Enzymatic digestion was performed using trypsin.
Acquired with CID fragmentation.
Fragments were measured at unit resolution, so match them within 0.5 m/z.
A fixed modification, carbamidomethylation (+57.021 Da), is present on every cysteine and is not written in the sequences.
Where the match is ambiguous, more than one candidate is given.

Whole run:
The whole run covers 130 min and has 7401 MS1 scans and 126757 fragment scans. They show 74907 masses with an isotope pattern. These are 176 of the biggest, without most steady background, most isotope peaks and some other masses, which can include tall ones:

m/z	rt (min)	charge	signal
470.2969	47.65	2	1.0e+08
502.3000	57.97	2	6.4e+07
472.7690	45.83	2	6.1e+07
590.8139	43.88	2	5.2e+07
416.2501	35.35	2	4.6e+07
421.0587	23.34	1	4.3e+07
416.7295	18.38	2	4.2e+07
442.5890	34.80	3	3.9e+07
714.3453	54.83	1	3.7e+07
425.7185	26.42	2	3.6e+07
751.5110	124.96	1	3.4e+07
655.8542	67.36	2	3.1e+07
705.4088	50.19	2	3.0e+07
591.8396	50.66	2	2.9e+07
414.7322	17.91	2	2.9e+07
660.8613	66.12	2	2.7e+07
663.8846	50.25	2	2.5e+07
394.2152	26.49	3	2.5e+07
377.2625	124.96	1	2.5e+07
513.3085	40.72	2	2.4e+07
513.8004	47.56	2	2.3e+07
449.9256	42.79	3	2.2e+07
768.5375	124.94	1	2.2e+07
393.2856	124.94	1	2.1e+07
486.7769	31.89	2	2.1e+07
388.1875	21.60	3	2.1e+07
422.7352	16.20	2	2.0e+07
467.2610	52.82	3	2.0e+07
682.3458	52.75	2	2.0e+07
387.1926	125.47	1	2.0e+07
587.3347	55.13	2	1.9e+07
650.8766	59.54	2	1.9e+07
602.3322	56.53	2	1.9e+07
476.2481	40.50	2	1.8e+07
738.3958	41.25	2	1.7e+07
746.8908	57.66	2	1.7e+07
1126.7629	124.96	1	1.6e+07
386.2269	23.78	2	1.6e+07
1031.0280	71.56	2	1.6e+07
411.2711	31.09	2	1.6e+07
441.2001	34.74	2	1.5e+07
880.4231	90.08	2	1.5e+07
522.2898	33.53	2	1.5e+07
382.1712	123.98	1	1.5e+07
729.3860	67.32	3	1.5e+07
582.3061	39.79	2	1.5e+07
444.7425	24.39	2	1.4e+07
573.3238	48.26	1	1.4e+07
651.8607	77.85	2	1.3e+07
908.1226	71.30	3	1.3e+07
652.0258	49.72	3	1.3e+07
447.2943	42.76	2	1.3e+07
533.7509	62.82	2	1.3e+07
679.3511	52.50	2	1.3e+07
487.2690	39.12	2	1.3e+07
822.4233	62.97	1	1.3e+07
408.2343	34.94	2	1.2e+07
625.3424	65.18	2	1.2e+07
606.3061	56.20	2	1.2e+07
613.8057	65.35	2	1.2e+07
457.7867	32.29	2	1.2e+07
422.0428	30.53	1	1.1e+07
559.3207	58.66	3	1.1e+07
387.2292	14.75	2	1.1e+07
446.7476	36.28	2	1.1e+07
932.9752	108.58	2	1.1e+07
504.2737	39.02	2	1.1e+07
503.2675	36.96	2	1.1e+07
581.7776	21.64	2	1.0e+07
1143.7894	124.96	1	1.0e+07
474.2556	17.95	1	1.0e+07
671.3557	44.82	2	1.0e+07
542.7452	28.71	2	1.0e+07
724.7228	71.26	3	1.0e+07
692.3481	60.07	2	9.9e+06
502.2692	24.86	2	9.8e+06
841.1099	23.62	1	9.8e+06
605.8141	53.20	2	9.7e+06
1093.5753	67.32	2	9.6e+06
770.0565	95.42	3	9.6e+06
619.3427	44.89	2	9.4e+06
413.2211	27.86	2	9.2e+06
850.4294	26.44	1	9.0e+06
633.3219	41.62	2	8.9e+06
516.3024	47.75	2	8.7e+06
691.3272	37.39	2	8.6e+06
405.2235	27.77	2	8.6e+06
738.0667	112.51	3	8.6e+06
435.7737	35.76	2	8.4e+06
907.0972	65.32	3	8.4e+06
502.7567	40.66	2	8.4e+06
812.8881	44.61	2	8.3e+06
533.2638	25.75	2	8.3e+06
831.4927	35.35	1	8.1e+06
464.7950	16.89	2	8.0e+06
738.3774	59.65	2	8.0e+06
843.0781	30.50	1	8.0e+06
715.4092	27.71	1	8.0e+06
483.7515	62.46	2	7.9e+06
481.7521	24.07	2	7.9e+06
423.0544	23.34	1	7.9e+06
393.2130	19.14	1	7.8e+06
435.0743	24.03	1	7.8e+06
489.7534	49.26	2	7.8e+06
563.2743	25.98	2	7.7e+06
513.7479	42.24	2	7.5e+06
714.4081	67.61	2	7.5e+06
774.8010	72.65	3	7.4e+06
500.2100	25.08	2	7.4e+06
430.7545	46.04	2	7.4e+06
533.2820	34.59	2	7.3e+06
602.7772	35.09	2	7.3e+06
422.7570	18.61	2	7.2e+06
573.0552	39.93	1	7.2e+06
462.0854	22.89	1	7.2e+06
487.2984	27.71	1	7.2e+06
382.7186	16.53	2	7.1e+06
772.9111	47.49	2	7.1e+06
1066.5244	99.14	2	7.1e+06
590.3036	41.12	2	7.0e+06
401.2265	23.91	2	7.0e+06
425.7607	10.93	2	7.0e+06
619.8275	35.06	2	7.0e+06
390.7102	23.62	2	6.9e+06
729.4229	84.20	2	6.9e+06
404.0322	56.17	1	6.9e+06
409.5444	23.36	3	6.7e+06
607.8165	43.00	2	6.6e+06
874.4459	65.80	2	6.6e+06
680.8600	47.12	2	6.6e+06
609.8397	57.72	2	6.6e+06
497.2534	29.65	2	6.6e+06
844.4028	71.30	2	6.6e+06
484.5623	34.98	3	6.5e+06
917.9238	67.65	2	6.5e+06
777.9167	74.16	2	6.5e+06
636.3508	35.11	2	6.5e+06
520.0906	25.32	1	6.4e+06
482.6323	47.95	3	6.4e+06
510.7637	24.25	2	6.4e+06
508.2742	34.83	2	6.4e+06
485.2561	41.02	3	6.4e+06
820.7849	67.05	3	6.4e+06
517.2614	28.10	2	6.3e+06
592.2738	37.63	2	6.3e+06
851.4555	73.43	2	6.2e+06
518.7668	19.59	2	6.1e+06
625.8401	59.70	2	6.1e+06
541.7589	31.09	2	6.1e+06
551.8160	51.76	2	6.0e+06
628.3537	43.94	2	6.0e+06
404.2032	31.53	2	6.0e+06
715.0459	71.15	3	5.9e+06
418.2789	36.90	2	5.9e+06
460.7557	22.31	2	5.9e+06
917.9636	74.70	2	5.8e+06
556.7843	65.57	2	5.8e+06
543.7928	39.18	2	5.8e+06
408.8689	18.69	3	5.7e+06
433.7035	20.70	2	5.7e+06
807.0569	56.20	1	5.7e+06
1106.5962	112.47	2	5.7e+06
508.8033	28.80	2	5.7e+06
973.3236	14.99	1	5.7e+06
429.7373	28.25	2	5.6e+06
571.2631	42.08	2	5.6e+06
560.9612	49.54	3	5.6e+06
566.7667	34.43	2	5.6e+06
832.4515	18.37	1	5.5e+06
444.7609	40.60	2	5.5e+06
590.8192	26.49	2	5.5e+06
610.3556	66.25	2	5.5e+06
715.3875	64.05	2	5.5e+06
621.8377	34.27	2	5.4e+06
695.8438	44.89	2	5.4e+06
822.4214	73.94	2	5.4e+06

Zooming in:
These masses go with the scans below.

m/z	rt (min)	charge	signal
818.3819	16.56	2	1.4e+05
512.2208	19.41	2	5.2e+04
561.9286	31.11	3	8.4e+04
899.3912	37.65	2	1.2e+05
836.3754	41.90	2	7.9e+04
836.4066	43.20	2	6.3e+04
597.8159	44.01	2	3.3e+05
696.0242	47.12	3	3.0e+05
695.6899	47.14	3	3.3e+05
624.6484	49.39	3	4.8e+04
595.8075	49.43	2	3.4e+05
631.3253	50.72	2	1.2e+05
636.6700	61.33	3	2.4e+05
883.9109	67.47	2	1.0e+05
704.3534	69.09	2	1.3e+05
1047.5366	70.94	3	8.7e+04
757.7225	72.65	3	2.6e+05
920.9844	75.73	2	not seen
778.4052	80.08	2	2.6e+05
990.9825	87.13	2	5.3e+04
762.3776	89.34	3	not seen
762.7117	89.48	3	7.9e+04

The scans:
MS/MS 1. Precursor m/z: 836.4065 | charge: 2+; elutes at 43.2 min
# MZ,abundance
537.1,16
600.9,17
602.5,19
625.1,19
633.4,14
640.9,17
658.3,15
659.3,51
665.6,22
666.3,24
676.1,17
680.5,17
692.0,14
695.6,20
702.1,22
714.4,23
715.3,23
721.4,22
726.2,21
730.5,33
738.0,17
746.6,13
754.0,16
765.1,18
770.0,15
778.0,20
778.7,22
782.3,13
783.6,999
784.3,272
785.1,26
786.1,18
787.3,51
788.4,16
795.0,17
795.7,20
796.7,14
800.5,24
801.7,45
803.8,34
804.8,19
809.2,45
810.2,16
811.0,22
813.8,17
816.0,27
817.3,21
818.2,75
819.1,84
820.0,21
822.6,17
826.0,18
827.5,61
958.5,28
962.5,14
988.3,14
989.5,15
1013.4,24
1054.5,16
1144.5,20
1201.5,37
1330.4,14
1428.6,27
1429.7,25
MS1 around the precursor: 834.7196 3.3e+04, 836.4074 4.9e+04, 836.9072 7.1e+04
Interpretation: IEVEGGEDLAGGATEPK
Estimated probability: 0.90
Lower-ranked matches: nothing close
Explained peaks: 659.3 [y7+]; 730.5 [y8+]; 958.5 [y10+]; 1201.5 [y13+]; 715.3 [y15++]; 714.4 [b7+]; 1013.4 [b10+]; 1428.6 [b15+]; 827.5 [p-H2O++]

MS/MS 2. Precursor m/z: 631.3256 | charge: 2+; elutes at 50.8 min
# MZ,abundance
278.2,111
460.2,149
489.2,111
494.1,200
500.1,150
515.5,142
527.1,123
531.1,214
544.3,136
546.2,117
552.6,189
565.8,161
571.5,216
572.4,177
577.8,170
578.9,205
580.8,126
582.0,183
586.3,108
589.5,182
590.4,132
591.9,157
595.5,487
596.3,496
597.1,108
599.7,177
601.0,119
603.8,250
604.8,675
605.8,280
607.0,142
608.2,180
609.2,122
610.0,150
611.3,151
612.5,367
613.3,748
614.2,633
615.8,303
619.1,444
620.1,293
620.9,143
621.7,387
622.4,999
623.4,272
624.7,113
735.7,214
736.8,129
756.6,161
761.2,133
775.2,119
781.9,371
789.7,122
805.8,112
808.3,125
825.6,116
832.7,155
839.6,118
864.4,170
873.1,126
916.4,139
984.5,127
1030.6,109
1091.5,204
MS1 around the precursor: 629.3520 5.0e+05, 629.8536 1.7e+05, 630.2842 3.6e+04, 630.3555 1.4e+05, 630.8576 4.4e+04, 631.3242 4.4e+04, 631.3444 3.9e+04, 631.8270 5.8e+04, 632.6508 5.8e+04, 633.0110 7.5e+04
Interpretation: VAGGLEQLTDMK
Estimated probability: 0.99
Lower-ranked matches: nothing close
Explained peaks: 278.2 [y2+]; 494.1 [y4+]; 864.4 [y7+]; 1091.5 [y10+]; 582.0 [y11++]; 527.1 [b6+]; 984.5 [b10+]; 622.4 [p-H2O++]

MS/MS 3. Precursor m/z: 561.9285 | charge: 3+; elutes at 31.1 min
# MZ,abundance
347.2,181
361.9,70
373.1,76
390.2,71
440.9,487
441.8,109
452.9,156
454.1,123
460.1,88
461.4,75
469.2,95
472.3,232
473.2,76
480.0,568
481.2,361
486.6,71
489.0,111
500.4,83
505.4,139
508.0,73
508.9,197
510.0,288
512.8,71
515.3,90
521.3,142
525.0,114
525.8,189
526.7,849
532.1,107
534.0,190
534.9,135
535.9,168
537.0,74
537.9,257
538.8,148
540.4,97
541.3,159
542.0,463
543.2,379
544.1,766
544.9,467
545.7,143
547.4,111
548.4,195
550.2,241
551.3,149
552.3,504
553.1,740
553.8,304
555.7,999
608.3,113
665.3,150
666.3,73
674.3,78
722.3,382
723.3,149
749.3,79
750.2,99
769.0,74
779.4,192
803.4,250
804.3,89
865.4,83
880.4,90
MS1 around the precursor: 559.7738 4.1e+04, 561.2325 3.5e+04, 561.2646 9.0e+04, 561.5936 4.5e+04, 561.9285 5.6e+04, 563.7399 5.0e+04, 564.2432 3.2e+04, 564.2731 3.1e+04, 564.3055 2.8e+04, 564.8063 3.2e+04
Interpretation: AKDEVMETGGGGDFAAK via the M+1 peak
Estimated probability: 0.99
Lower-ranked matches: nothing close
Explained peaks: 608.3 [y6+]; 665.3 [y7+]; 722.3 [y8+]; 361.9 [y8++]; 779.4 [y9+]; 390.2 [y9++]; 880.4 [y10+]; 440.9 [y10++]; 505.4 [y11++]; 674.3 [b6+]; 803.4 [b7+]; 452.9 [b8++]; 510.0 [b10++]; 769.0 [b16++]; 555.7 [p-H2O+++]; 666.3 [y7+ isotope]; 723.3 [y8+ isotope]; 804.3 [b7+ isotope]

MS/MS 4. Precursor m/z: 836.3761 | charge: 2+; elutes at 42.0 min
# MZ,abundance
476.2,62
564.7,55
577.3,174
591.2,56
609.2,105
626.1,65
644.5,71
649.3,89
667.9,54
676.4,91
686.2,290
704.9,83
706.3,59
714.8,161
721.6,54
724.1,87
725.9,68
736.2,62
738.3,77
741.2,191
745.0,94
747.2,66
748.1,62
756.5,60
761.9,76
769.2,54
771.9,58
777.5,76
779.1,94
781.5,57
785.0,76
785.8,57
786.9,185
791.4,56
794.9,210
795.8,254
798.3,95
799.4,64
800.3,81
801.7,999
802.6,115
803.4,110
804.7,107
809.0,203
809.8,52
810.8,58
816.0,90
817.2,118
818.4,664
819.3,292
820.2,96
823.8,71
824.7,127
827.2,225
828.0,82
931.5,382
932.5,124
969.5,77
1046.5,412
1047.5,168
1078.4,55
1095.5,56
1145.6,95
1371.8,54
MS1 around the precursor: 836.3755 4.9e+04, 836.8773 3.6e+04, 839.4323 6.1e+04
Interpretation: NEGPEVDPSAVTDDAR
Estimated probability: 0.99
Lower-ranked matches: nothing close
Explained peaks: 476.2 [y4+]; 577.3 [y5+]; 676.4 [y6+]; 931.5 [y9+]; 1046.5 [y10+]; 1145.6 [y11+]; 1371.8 [y13+]; 686.2 [y13++]; 714.8 [y14++]; 741.2 [b7+]; 1095.5 [b11+]; 609.2 [b6-NH3+]; 1078.4 [b11-NH3+]; 932.5 [y9+ isotope]; 1047.5 [y10+ isotope]

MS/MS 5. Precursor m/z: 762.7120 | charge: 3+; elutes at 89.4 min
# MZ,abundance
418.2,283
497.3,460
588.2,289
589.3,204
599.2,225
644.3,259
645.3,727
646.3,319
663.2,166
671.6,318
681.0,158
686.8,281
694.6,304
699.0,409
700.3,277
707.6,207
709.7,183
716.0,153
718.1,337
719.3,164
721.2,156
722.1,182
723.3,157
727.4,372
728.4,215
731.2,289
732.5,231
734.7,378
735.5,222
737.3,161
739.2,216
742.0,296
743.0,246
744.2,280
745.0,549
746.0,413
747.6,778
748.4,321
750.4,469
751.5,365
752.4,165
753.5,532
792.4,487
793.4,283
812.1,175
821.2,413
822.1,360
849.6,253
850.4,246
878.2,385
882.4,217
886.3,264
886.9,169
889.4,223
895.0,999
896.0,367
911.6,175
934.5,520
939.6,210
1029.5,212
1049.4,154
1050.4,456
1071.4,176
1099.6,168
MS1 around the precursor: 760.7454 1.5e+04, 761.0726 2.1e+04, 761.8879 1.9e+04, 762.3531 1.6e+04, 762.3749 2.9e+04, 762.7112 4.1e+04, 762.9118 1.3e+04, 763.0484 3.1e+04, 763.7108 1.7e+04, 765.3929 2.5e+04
Interpretation: VSPNVFSSASLEQFFGGLDQR via the M+1 peak
Estimated probability: 0.99
Lower-ranked matches: nothing close
Explained peaks: 418.2 [y3+]; 588.2 [y5+]; 645.3 [y6+]; 792.4 [y7+]; 939.6 [y8+]; 599.2 [y10++]; 699.0 [y12++]; 734.7 [y13++]; 895.0 [y16++]; 497.3 [b5+]; 644.3 [b6+]; 731.2 [b7+]; 889.4 [b9+]; 747.6 [b14++]; 849.6 [b16++]; 878.2 [b17++]; 934.5 [b18++]; 821.2 [b15++ or y15++]; 646.3 [y6+ isotope]; 793.4 [y7+ isotope]

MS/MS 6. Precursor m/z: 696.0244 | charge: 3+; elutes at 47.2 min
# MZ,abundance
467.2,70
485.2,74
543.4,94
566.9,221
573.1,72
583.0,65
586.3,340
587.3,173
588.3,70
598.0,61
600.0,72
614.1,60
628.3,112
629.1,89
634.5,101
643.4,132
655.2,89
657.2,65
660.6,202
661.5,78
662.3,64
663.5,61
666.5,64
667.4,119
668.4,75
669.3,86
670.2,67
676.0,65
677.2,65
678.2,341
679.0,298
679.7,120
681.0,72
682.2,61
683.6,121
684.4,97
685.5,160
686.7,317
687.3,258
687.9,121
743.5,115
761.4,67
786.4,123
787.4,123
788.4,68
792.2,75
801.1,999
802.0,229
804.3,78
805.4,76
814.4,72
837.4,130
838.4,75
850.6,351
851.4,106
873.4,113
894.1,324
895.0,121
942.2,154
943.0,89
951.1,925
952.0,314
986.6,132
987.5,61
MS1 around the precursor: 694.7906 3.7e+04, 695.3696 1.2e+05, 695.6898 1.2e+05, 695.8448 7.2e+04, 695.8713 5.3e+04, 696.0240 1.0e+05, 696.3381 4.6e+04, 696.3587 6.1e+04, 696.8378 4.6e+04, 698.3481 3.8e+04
Interpretation: LANSVDVTSLRDPQEDAVR via the M+1 peak
Estimated probability: 0.98
Lower-ranked matches: nothing close
Explained peaks: 814.4 [y7+]; 543.4 [y9++]; 643.4 [y11++]; 743.5 [y13++]; 801.1 [y14++]; 850.6 [y15++]; 894.1 [y16++]; 951.1 [y17++]; 986.6 [y18++]; 485.2 [b5+]; 634.5 [y17+++ or y11-H2O++]

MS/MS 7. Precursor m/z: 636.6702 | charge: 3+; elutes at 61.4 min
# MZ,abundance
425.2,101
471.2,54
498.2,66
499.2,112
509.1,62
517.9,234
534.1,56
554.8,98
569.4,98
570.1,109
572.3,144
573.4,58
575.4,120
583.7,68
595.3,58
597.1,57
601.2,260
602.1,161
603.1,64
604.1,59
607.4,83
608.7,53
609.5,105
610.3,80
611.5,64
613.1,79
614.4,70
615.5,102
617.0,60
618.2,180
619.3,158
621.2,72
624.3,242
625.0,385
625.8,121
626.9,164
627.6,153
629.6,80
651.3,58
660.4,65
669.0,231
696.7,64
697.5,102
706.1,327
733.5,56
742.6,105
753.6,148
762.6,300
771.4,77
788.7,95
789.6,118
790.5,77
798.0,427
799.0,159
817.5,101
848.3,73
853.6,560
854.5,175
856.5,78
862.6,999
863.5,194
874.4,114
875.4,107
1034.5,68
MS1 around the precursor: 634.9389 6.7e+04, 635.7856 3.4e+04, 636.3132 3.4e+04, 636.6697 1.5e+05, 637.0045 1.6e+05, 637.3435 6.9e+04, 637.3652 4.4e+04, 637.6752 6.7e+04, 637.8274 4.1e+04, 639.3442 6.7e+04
Interpretation: ALEALNTHLASNTFLVGH
Estimated probability: 0.99
Lower-ranked matches: nothing close
Explained peaks: 425.2 [y4+]; 572.3 [y5+]; 874.4 [y8+]; 706.1 [y13++]; 762.6 [y14++]; 798.0 [y15++]; 862.6 [y16++]; 575.4 [y16+++]; 498.2 [b5+]; 1034.5 [b10+]; 517.9 [b10++]; 618.2 [b12++]; 669.0 [b13++]; 742.6 [b14++]; 856.5 [y8-H2O+]; 853.6 [y16-H2O++]; 595.3 [b6-NH3+]; 609.5 [b12-H2O++]; 573.4 [y5+ isotope]

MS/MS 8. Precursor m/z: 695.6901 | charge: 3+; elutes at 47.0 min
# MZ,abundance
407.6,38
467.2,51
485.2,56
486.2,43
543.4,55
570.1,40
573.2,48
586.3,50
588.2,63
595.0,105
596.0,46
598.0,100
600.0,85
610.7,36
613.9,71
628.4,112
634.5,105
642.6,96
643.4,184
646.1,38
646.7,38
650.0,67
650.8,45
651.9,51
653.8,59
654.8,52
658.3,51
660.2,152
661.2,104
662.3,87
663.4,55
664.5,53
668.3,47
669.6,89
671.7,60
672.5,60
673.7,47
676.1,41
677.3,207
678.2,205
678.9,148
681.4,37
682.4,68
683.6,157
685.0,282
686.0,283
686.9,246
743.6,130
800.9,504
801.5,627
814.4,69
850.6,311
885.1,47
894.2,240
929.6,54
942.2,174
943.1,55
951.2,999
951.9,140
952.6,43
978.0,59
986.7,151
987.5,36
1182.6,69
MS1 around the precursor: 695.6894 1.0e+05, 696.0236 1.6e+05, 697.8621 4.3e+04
Interpretation: LANSVDVTSLRDPQEDAVR
Estimated probability: 0.99
Lower-ranked matches: nothing close
Explained peaks: 814.4 [y7+]; 929.6 [y8+]; 543.4 [y9++]; 600.0 [y10++]; 643.4 [y11++]; 743.6 [y13++]; 800.9 [y14++]; 850.6 [y15++]; 894.2 [y16++]; 951.2 [y17++]; 986.7 [y18++]; 485.2 [b5+]; 942.2 [y17-H2O++]; 681.4 [b7-H2O+]; 682.4 [b7-NH3+]; 634.5 [y17+++ or y11-H2O++]; 685.0 [b13++ or y12-H2O++]

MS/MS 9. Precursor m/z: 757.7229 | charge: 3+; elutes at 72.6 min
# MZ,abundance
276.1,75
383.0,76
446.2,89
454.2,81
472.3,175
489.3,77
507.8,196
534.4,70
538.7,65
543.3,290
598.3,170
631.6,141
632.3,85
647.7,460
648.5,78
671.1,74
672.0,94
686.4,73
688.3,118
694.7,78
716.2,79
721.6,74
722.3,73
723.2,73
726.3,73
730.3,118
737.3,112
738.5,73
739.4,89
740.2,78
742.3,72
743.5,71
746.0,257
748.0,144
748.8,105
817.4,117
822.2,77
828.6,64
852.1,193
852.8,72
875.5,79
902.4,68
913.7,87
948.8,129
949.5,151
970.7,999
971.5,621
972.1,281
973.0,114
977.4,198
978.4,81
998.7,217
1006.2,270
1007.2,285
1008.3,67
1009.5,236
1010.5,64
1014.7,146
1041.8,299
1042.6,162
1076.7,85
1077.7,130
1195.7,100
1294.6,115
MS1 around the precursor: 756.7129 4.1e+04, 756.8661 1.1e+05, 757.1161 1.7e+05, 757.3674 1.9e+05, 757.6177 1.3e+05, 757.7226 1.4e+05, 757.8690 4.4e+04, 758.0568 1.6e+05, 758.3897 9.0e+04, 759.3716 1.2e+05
Interpretation: LINQVAQEIWVCENQAVTR
Estimated probability: 0.90
Lower-ranked matches: nothing close
Explained peaks: 276.1 [y2+]; 446.2 [y4+]; 688.3 [y6+]; 817.4 [y7+]; 977.4 [y8+]; 489.3 [y8++]; 538.7 [y9++]; 631.6 [y10++]; 1009.5 [b9+]; 1195.7 [b10+]; 598.3 [b10++]; 1294.6 [b11+]; 647.7 [b11++]; 913.7 [b15++]; 949.5 [b16++]; 998.7 [b17++]; 739.4 [a7+]; 978.4 [y8+ isotope]; 1010.5 [b9+ isotope]

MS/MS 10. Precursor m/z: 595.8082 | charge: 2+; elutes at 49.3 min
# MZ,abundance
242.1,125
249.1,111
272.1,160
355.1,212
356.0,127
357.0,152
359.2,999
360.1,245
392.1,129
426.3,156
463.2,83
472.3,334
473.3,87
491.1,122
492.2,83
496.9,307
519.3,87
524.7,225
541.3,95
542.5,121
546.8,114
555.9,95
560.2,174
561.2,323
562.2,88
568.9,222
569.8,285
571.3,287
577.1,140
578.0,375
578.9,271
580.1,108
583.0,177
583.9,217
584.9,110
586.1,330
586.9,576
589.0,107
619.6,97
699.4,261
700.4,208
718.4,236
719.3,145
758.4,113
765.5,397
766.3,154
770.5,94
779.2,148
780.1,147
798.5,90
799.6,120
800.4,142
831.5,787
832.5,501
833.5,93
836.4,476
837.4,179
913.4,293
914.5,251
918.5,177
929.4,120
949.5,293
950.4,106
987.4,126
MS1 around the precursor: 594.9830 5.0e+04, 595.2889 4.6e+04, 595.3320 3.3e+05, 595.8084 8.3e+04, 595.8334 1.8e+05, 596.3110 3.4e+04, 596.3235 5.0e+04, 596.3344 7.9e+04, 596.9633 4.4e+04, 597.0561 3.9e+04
Interpretation: AAVLADMDSIGK
Estimated probability: 0.99
Lower-ranked matches: nothing close
Explained peaks: 519.3 [y5+]; 765.5 [y7+]; 836.4 [y8+]; 949.5 [y9+]; 242.1 [b3+]; 355.1 [b4+]; 426.3 [b5+]; 541.3 [b6+]; 987.4 [b10+]; 586.9 [p-H2O++]; 766.3 [y7+ isotope]; 837.4 [y8+ isotope]; 950.4 [y9+ isotope]

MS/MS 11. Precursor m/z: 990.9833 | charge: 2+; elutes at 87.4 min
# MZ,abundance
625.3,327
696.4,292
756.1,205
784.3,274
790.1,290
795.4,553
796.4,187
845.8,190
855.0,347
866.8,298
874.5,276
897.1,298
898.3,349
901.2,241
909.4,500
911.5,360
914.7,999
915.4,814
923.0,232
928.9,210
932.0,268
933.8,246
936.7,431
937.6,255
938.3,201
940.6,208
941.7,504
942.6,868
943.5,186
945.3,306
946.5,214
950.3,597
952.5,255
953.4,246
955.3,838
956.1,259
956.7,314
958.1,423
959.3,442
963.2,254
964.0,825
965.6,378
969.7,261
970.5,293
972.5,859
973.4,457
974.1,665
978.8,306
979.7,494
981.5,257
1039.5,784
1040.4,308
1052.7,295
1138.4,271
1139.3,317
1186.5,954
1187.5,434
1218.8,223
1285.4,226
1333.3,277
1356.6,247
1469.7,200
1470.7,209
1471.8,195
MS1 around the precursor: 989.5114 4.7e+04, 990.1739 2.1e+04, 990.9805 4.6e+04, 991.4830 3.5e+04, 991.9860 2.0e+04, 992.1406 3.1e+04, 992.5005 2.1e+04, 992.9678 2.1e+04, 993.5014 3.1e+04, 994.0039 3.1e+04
Interpretation: DPLWLAVFPEGTDYTEK
Estimated probability: 0.99
Lower-ranked matches: nothing close
Explained peaks: 1039.5 [y9+]; 1186.5 [y10+]; 1285.4 [y11+]; 1356.6 [y12+]; 1469.7 [y13+]; 933.8 [y16++]; 625.3 [b5+]; 696.4 [b6+]; 795.4 [b7+]; 942.6 [b8+ or y8+]; 796.4 [b7+ isotope]; 1040.4 [y9+ isotope]; 1187.5 [y10+ isotope]; 1470.7 [y13+ isotope]

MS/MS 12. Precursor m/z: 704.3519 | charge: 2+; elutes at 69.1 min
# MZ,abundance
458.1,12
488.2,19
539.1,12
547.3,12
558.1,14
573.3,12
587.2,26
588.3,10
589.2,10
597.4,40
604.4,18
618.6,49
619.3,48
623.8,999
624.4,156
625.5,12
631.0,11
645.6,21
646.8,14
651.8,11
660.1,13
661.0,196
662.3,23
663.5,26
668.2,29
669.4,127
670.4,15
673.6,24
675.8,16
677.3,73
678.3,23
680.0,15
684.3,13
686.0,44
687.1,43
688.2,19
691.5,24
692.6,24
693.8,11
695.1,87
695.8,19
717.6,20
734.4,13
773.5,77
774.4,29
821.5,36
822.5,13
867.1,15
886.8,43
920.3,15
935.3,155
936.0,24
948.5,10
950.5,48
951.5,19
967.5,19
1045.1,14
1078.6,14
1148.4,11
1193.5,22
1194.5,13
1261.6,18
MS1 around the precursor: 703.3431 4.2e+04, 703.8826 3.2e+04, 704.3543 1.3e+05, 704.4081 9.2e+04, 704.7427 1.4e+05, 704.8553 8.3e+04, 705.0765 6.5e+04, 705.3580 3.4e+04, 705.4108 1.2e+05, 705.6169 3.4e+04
Interpretation: DVDGAESFVEVLK
Estimated probability: 0.90
Lower-ranked matches: nothing close
Explained peaks: 950.5 [y8+]; 1193.5 [y11+]; 597.4 [y11++]; 587.2 [b6+]; 695.1 [p-H2O++]; 588.3 [b6+ isotope]; 951.5 [y8+ isotope]; 1194.5 [y11+ isotope]

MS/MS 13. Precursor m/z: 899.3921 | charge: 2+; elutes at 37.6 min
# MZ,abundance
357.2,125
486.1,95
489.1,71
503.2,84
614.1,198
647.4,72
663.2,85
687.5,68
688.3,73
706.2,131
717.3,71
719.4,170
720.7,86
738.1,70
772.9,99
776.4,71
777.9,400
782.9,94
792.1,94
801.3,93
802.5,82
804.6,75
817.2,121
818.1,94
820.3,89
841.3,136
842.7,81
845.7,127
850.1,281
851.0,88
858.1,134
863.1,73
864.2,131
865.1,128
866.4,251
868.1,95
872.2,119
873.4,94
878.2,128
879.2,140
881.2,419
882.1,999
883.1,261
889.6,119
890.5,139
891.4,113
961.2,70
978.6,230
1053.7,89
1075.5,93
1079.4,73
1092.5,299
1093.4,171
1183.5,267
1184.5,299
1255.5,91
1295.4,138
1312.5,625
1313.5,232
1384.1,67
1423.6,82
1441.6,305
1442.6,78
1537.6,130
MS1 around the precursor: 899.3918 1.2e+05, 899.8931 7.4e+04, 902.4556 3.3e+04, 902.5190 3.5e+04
Interpretation: NELEGYNSGDSEEINK
Estimated probability: 0.99
Lower-ranked matches: nothing close
Explained peaks: 503.2 [y4+]; 719.4 [y6+]; 891.4 [y8+]; 978.6 [y9+]; 1092.5 [y10+]; 1255.5 [y11+]; 1312.5 [y12+]; 1441.6 [y13+]; 777.9 [y14++]; 357.2 [b3+]; 486.1 [b4+]; 706.2 [b6+]; 820.3 [b7+]; 1079.4 [b10+]; 1295.4 [b12+]; 1537.6 [b14+]; 688.3 [b6-H2O+]; 890.5 [p-H2O++]; 1093.4 [y10+ isotope]; 1313.5 [y12+ isotope]; 1442.6 [y13+ isotope]

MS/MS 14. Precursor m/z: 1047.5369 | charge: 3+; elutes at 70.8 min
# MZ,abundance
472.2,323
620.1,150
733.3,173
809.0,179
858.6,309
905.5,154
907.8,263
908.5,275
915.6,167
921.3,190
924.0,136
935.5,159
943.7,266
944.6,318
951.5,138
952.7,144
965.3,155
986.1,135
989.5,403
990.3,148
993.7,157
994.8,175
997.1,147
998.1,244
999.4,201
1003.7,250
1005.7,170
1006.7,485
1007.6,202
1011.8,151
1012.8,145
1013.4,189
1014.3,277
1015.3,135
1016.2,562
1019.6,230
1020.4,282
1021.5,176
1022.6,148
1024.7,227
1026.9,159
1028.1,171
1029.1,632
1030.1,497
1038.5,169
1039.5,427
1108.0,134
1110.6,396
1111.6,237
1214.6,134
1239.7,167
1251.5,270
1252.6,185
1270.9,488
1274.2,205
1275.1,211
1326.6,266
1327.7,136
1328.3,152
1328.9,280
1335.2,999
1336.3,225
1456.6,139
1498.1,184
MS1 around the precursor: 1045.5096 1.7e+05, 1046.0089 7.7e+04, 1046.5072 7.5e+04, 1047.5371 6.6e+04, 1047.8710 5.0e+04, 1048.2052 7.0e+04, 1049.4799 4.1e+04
Interpretation: AEAHAVVQEPEVQDIVVSEAPEVLEPEVK
Estimated probability: 0.90
Lower-ranked matches: nothing close
Explained peaks: 472.2 [y4+]; 1039.5 [y9+]; 1110.6 [y10+]; 1239.7 [y11+]; 1326.6 [y12+]; 935.5 [b9+]; 809.0 [b15++]; 858.6 [b16++]; 907.8 [b17++]; 951.5 [b18++]; 1016.2 [b19++]; 1214.6 [b23++]; 1270.9 [b24++]; 1335.2 [b25++]; 1498.1 [b28++]; 1111.6 [y10+ isotope]; 1327.7 [y12+ isotope]

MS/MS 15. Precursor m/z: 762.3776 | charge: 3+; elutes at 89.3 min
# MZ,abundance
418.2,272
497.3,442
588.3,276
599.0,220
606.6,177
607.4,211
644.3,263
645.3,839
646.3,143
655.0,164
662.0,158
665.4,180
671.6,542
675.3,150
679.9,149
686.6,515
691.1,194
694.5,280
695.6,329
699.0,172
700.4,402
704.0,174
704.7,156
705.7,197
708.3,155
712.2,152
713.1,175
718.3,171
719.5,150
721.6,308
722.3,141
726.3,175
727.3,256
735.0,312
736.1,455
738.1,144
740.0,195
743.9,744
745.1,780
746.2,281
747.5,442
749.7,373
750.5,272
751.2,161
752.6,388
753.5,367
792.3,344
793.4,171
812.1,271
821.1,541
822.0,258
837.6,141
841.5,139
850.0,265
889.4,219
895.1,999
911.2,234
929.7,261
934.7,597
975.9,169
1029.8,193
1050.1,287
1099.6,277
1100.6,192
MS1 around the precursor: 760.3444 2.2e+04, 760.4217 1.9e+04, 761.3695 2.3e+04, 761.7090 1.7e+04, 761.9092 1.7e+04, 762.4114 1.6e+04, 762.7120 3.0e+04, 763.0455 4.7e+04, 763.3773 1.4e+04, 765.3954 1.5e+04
Interpretation: VSPNVFSSASLEQFFGGLDQR
Estimated probability: 0.99
Lower-ranked matches: nothing close
Explained peaks: 418.2 [y3+]; 588.3 [y5+]; 645.3 [y6+]; 792.3 [y7+]; 599.0 [y10++]; 699.0 [y12++]; 895.1 [y16++]; 1050.1 [y19++]; 497.3 [b5+]; 644.3 [b6+]; 889.4 [b9+]; 747.5 [b14++]; 821.1 [b15++]; 934.7 [b18++]; 646.3 [y6+ isotope]; 793.4 [y7+ isotope]

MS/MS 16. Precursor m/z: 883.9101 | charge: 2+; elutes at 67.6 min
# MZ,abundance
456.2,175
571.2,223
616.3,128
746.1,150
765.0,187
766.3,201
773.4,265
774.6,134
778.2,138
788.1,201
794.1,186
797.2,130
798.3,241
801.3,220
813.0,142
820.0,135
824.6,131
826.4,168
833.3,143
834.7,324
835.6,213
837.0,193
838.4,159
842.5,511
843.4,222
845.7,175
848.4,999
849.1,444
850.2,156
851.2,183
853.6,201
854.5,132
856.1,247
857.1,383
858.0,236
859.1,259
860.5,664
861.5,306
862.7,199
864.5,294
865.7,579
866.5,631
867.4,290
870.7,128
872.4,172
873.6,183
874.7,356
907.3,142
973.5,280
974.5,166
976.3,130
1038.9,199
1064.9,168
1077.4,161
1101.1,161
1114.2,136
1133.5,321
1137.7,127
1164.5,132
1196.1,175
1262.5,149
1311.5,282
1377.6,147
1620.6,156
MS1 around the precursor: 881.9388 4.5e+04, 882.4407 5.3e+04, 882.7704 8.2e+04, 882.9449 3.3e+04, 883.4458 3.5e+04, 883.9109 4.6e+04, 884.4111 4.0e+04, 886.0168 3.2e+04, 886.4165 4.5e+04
Interpretation: EFLDECLSSDDPLVK
Estimated probability: 0.99
Lower-ranked matches: nothing close
Explained peaks: 456.2 [y4+]; 773.4 [y7+]; 860.5 [y8+]; 973.5 [y9+]; 1133.5 [y10+]; 1262.5 [y11+]; 1377.6 [y12+]; 746.1 [y13++]; 907.3 [b7+]; 1311.5 [b11+]; 1620.6 [b14+]; 616.3 [b5-H2O+]; 976.3 [b8-H2O+]; 766.3 [a6+]; 874.7 [p-H2O++]; 861.5 [y8+ isotope]; 974.5 [y9+ isotope]

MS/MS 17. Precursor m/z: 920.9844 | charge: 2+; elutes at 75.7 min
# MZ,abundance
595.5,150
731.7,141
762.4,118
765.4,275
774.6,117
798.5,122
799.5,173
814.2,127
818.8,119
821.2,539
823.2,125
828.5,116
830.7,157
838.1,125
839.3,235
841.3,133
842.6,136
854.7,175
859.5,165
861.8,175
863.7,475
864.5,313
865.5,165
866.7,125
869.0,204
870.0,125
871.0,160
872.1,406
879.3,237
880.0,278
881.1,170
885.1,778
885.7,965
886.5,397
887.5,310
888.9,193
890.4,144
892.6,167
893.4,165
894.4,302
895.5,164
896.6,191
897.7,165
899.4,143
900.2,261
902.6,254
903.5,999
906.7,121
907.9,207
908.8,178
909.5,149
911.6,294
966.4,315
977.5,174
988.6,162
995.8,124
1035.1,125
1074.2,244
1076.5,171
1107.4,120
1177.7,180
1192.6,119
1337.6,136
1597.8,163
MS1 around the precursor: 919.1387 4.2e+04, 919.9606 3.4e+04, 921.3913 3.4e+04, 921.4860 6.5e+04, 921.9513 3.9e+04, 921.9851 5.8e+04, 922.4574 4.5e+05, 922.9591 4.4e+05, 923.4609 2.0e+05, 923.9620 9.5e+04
Interpretation: DKPYCSLLVGLVSAYR
Estimated probability: 0.90
Lower-ranked matches: nothing close
Explained peaks: 595.5 [y5+]; 765.4 [y7+]; 1177.7 [y11+]; 1337.6 [y12+]; 1597.8 [y14+]; 799.5 [y14++]; 863.7 [y15++]; 1076.5 [b9+]; 977.5 [b8+ or y9+]

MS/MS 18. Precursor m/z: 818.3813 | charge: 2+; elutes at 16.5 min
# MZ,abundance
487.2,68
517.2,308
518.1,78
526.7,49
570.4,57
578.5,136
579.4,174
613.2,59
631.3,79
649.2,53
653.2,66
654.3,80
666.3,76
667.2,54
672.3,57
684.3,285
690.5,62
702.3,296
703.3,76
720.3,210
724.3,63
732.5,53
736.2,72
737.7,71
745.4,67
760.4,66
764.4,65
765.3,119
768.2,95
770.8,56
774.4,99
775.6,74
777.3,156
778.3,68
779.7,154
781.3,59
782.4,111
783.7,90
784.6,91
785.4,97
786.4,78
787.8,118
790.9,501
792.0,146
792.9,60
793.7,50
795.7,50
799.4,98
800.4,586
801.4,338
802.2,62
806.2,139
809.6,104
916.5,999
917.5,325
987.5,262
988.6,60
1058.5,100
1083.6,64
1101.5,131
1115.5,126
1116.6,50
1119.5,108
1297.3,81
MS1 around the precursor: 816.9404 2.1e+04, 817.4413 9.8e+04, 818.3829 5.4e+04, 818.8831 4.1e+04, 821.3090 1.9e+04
Interpretation: STSSASGAAPSSQPASSR
Estimated probability: 0.90
Lower-ranked matches: nothing close
Explained peaks: 517.2 [y5+]; 916.5 [y9+]; 987.5 [y10+]; 1058.5 [y11+]; 1115.5 [y12+]; 724.3 [y16++]; 649.2 [b8+]; 720.3 [b9+]; 1119.5 [b13+]; 631.3 [b8-H2O+]; 702.3 [b9-H2O+]; 799.4 [b10-H2O+]; 1101.5 [b13-H2O+]; 809.6 [p-H2O++]; 518.1 [y5+ isotope]; 703.3 [b9-H2O+ isotope]; 917.5 [y9+ isotope]; 988.6 [y10+ isotope]; 1116.6 [y12+ isotope]

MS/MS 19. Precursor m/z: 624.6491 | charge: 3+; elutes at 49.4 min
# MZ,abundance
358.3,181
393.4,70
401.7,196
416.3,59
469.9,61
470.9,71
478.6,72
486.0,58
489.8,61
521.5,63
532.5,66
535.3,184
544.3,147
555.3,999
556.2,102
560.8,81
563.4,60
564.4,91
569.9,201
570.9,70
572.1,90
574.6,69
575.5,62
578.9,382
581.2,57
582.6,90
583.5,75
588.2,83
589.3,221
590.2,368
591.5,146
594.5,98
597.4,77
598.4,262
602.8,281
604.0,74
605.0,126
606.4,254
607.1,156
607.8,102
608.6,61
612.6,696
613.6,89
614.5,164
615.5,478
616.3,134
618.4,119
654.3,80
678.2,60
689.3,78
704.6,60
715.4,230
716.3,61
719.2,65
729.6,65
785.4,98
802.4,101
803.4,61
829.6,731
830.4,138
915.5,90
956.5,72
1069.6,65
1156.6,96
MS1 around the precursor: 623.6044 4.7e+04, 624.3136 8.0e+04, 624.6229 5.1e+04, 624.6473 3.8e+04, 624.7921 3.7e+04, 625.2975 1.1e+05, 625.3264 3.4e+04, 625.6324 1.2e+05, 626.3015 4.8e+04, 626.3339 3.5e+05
Interpretation: EFDHINTVLSPTTPGSR via the M+1 peak
Estimated probability: 0.80
Lower-ranked matches: something else (0.20)
Explained peaks: 416.3 [y4+]; 715.4 [y7+]; 358.3 [y7++]; 802.4 [y8+]; 401.7 [y8++]; 915.5 [y9+]; 615.5 [y12++]; 956.5 [b8+]; 1069.6 [b9+]; 535.3 [b9++]; 1156.6 [b10+]; 578.9 [b10++]; 785.4 [y8-NH3+]; 606.4 [y12-H2O++]; 569.9 [b10-H2O++]; 716.3 [y7+ isotope]; 803.4 [y8+ isotope]

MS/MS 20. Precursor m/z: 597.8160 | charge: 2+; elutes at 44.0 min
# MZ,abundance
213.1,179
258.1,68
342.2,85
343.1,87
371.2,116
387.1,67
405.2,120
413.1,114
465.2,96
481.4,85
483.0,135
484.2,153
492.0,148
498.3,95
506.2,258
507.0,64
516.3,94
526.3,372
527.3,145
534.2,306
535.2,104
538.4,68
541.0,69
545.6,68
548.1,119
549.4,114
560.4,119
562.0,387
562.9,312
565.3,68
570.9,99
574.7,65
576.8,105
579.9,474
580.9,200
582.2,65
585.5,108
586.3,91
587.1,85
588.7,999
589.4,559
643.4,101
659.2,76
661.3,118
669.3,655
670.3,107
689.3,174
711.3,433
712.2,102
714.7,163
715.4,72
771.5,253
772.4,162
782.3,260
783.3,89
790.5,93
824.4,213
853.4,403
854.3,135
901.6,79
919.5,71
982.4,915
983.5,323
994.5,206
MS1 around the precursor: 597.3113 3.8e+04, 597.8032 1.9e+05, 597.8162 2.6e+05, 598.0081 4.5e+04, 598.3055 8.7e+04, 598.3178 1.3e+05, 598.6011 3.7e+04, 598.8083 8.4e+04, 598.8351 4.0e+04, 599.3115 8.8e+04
Interpretation: VLEALYTEEK
Estimated probability: 0.99
Lower-ranked matches: nothing close
Explained peaks: 405.2 [y3+]; 506.2 [y4+]; 669.3 [y5+]; 782.3 [y6+]; 853.4 [y7+]; 982.4 [y8+]; 213.1 [b2+]; 342.2 [b3+]; 413.1 [b4+]; 526.3 [b5+]; 689.3 [b6+]; 790.5 [b7+]; 919.5 [b8+]; 258.1 [y2-H2O+]; 387.1 [y3-H2O+]; 901.6 [b8-H2O+]; 498.3 [a5+]; 588.7 [p-H2O++]; 527.3 [b5+ isotope]; 670.3 [y5+ isotope]; 783.3 [y6+ isotope]; 854.3 [y7+ isotope]; 983.5 [y8+ isotope]

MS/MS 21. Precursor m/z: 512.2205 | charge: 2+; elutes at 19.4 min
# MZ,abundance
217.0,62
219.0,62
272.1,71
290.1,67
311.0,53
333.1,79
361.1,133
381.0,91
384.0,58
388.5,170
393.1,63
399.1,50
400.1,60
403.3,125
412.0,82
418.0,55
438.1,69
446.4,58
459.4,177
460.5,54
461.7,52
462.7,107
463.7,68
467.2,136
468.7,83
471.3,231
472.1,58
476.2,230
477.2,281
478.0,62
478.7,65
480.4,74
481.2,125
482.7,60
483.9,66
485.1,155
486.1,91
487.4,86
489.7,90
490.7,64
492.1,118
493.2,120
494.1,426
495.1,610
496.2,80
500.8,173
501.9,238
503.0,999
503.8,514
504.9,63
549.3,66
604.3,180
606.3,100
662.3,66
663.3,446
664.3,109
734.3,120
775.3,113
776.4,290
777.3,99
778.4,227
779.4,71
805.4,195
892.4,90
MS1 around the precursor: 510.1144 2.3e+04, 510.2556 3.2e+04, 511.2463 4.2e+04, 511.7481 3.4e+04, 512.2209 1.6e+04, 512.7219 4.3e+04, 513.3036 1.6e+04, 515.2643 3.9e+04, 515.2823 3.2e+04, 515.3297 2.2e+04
Interpretation: MSAAGGGAMDR
Estimated probability: 0.99
Lower-ranked matches: nothing close
Explained peaks: 549.3 [y5+]; 606.3 [y6+]; 663.3 [y7+]; 805.4 [y9+]; 403.3 [y9++]; 892.4 [y10+]; 219.0 [b2+]; 361.1 [b4+]; 418.0 [b5+]; 400.1 [b5-H2O+]; 333.1 [a4+]; 734.3 [y8+ or b9+]; 503.0 [p-H2O++]; 664.3 [y7+ isotope]

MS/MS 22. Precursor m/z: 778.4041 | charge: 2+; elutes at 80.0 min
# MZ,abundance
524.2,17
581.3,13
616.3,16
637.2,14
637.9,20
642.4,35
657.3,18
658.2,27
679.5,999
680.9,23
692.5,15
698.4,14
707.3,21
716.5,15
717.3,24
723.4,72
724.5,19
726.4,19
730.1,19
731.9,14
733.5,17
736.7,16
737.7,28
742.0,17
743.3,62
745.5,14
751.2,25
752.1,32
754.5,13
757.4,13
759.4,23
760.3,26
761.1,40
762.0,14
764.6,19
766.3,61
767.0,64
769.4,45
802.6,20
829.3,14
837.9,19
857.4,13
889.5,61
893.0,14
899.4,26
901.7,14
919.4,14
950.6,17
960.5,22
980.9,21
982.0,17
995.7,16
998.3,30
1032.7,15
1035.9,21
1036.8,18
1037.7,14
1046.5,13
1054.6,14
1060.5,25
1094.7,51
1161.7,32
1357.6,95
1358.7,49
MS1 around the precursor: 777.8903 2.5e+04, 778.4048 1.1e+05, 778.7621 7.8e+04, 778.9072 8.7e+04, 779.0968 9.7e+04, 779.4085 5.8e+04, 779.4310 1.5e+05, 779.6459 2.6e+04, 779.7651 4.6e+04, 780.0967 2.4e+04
Interpretation: VVPVYVFDLDFDK
Estimated probability: 0.99
Lower-ranked matches: nothing close
Explained peaks: 899.4 [y7+]; 998.3 [y8+]; 1161.7 [y9+]; 1357.6 [y11+]; 679.5 [y11++]; 769.4 [p-H2O++]; 1358.7 [y11+ isotope]

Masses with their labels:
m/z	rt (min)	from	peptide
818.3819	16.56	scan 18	STSSASGAAPSSQPASSR
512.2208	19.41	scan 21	MSAAGGGAMDR
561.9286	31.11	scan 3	AKDEVMETGGGGDFAAK via the M+1 peak
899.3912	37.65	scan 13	NELEGYNSGDSEEINK
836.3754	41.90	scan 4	NEGPEVDPSAVTDDAR
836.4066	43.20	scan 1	IEVEGGEDLAGGATEPK
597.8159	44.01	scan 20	VLEALYTEEK
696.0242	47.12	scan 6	LANSVDVTSLRDPQEDAVR via the M+1 peak
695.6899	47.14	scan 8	LANSVDVTSLRDPQEDAVR
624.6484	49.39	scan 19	EFDHINTVLSPTTPGSR via the M+1 peak (uncertain)
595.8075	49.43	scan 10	AAVLADMDSIGK
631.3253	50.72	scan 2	VAGGLEQLTDMK
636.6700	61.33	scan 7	ALEALNTHLASNTFLVGH
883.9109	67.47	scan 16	EFLDECLSSDDPLVK
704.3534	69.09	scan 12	DVDGAESFVEVLK
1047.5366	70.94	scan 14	AEAHAVVQEPEVQDIVVSEAPEVLEPEVK
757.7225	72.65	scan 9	LINQVAQEIWVCENQAVTR
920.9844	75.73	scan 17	DKPYCSLLVGLVSAYR
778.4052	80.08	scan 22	VVPVYVFDLDFDK
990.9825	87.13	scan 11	DPLWLAVFPEGTDYTEK
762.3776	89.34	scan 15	VSPNVFSSASLEQFFGGLDQR
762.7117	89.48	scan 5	VSPNVFSSASLEQFFGGLDQR via the M+1 peak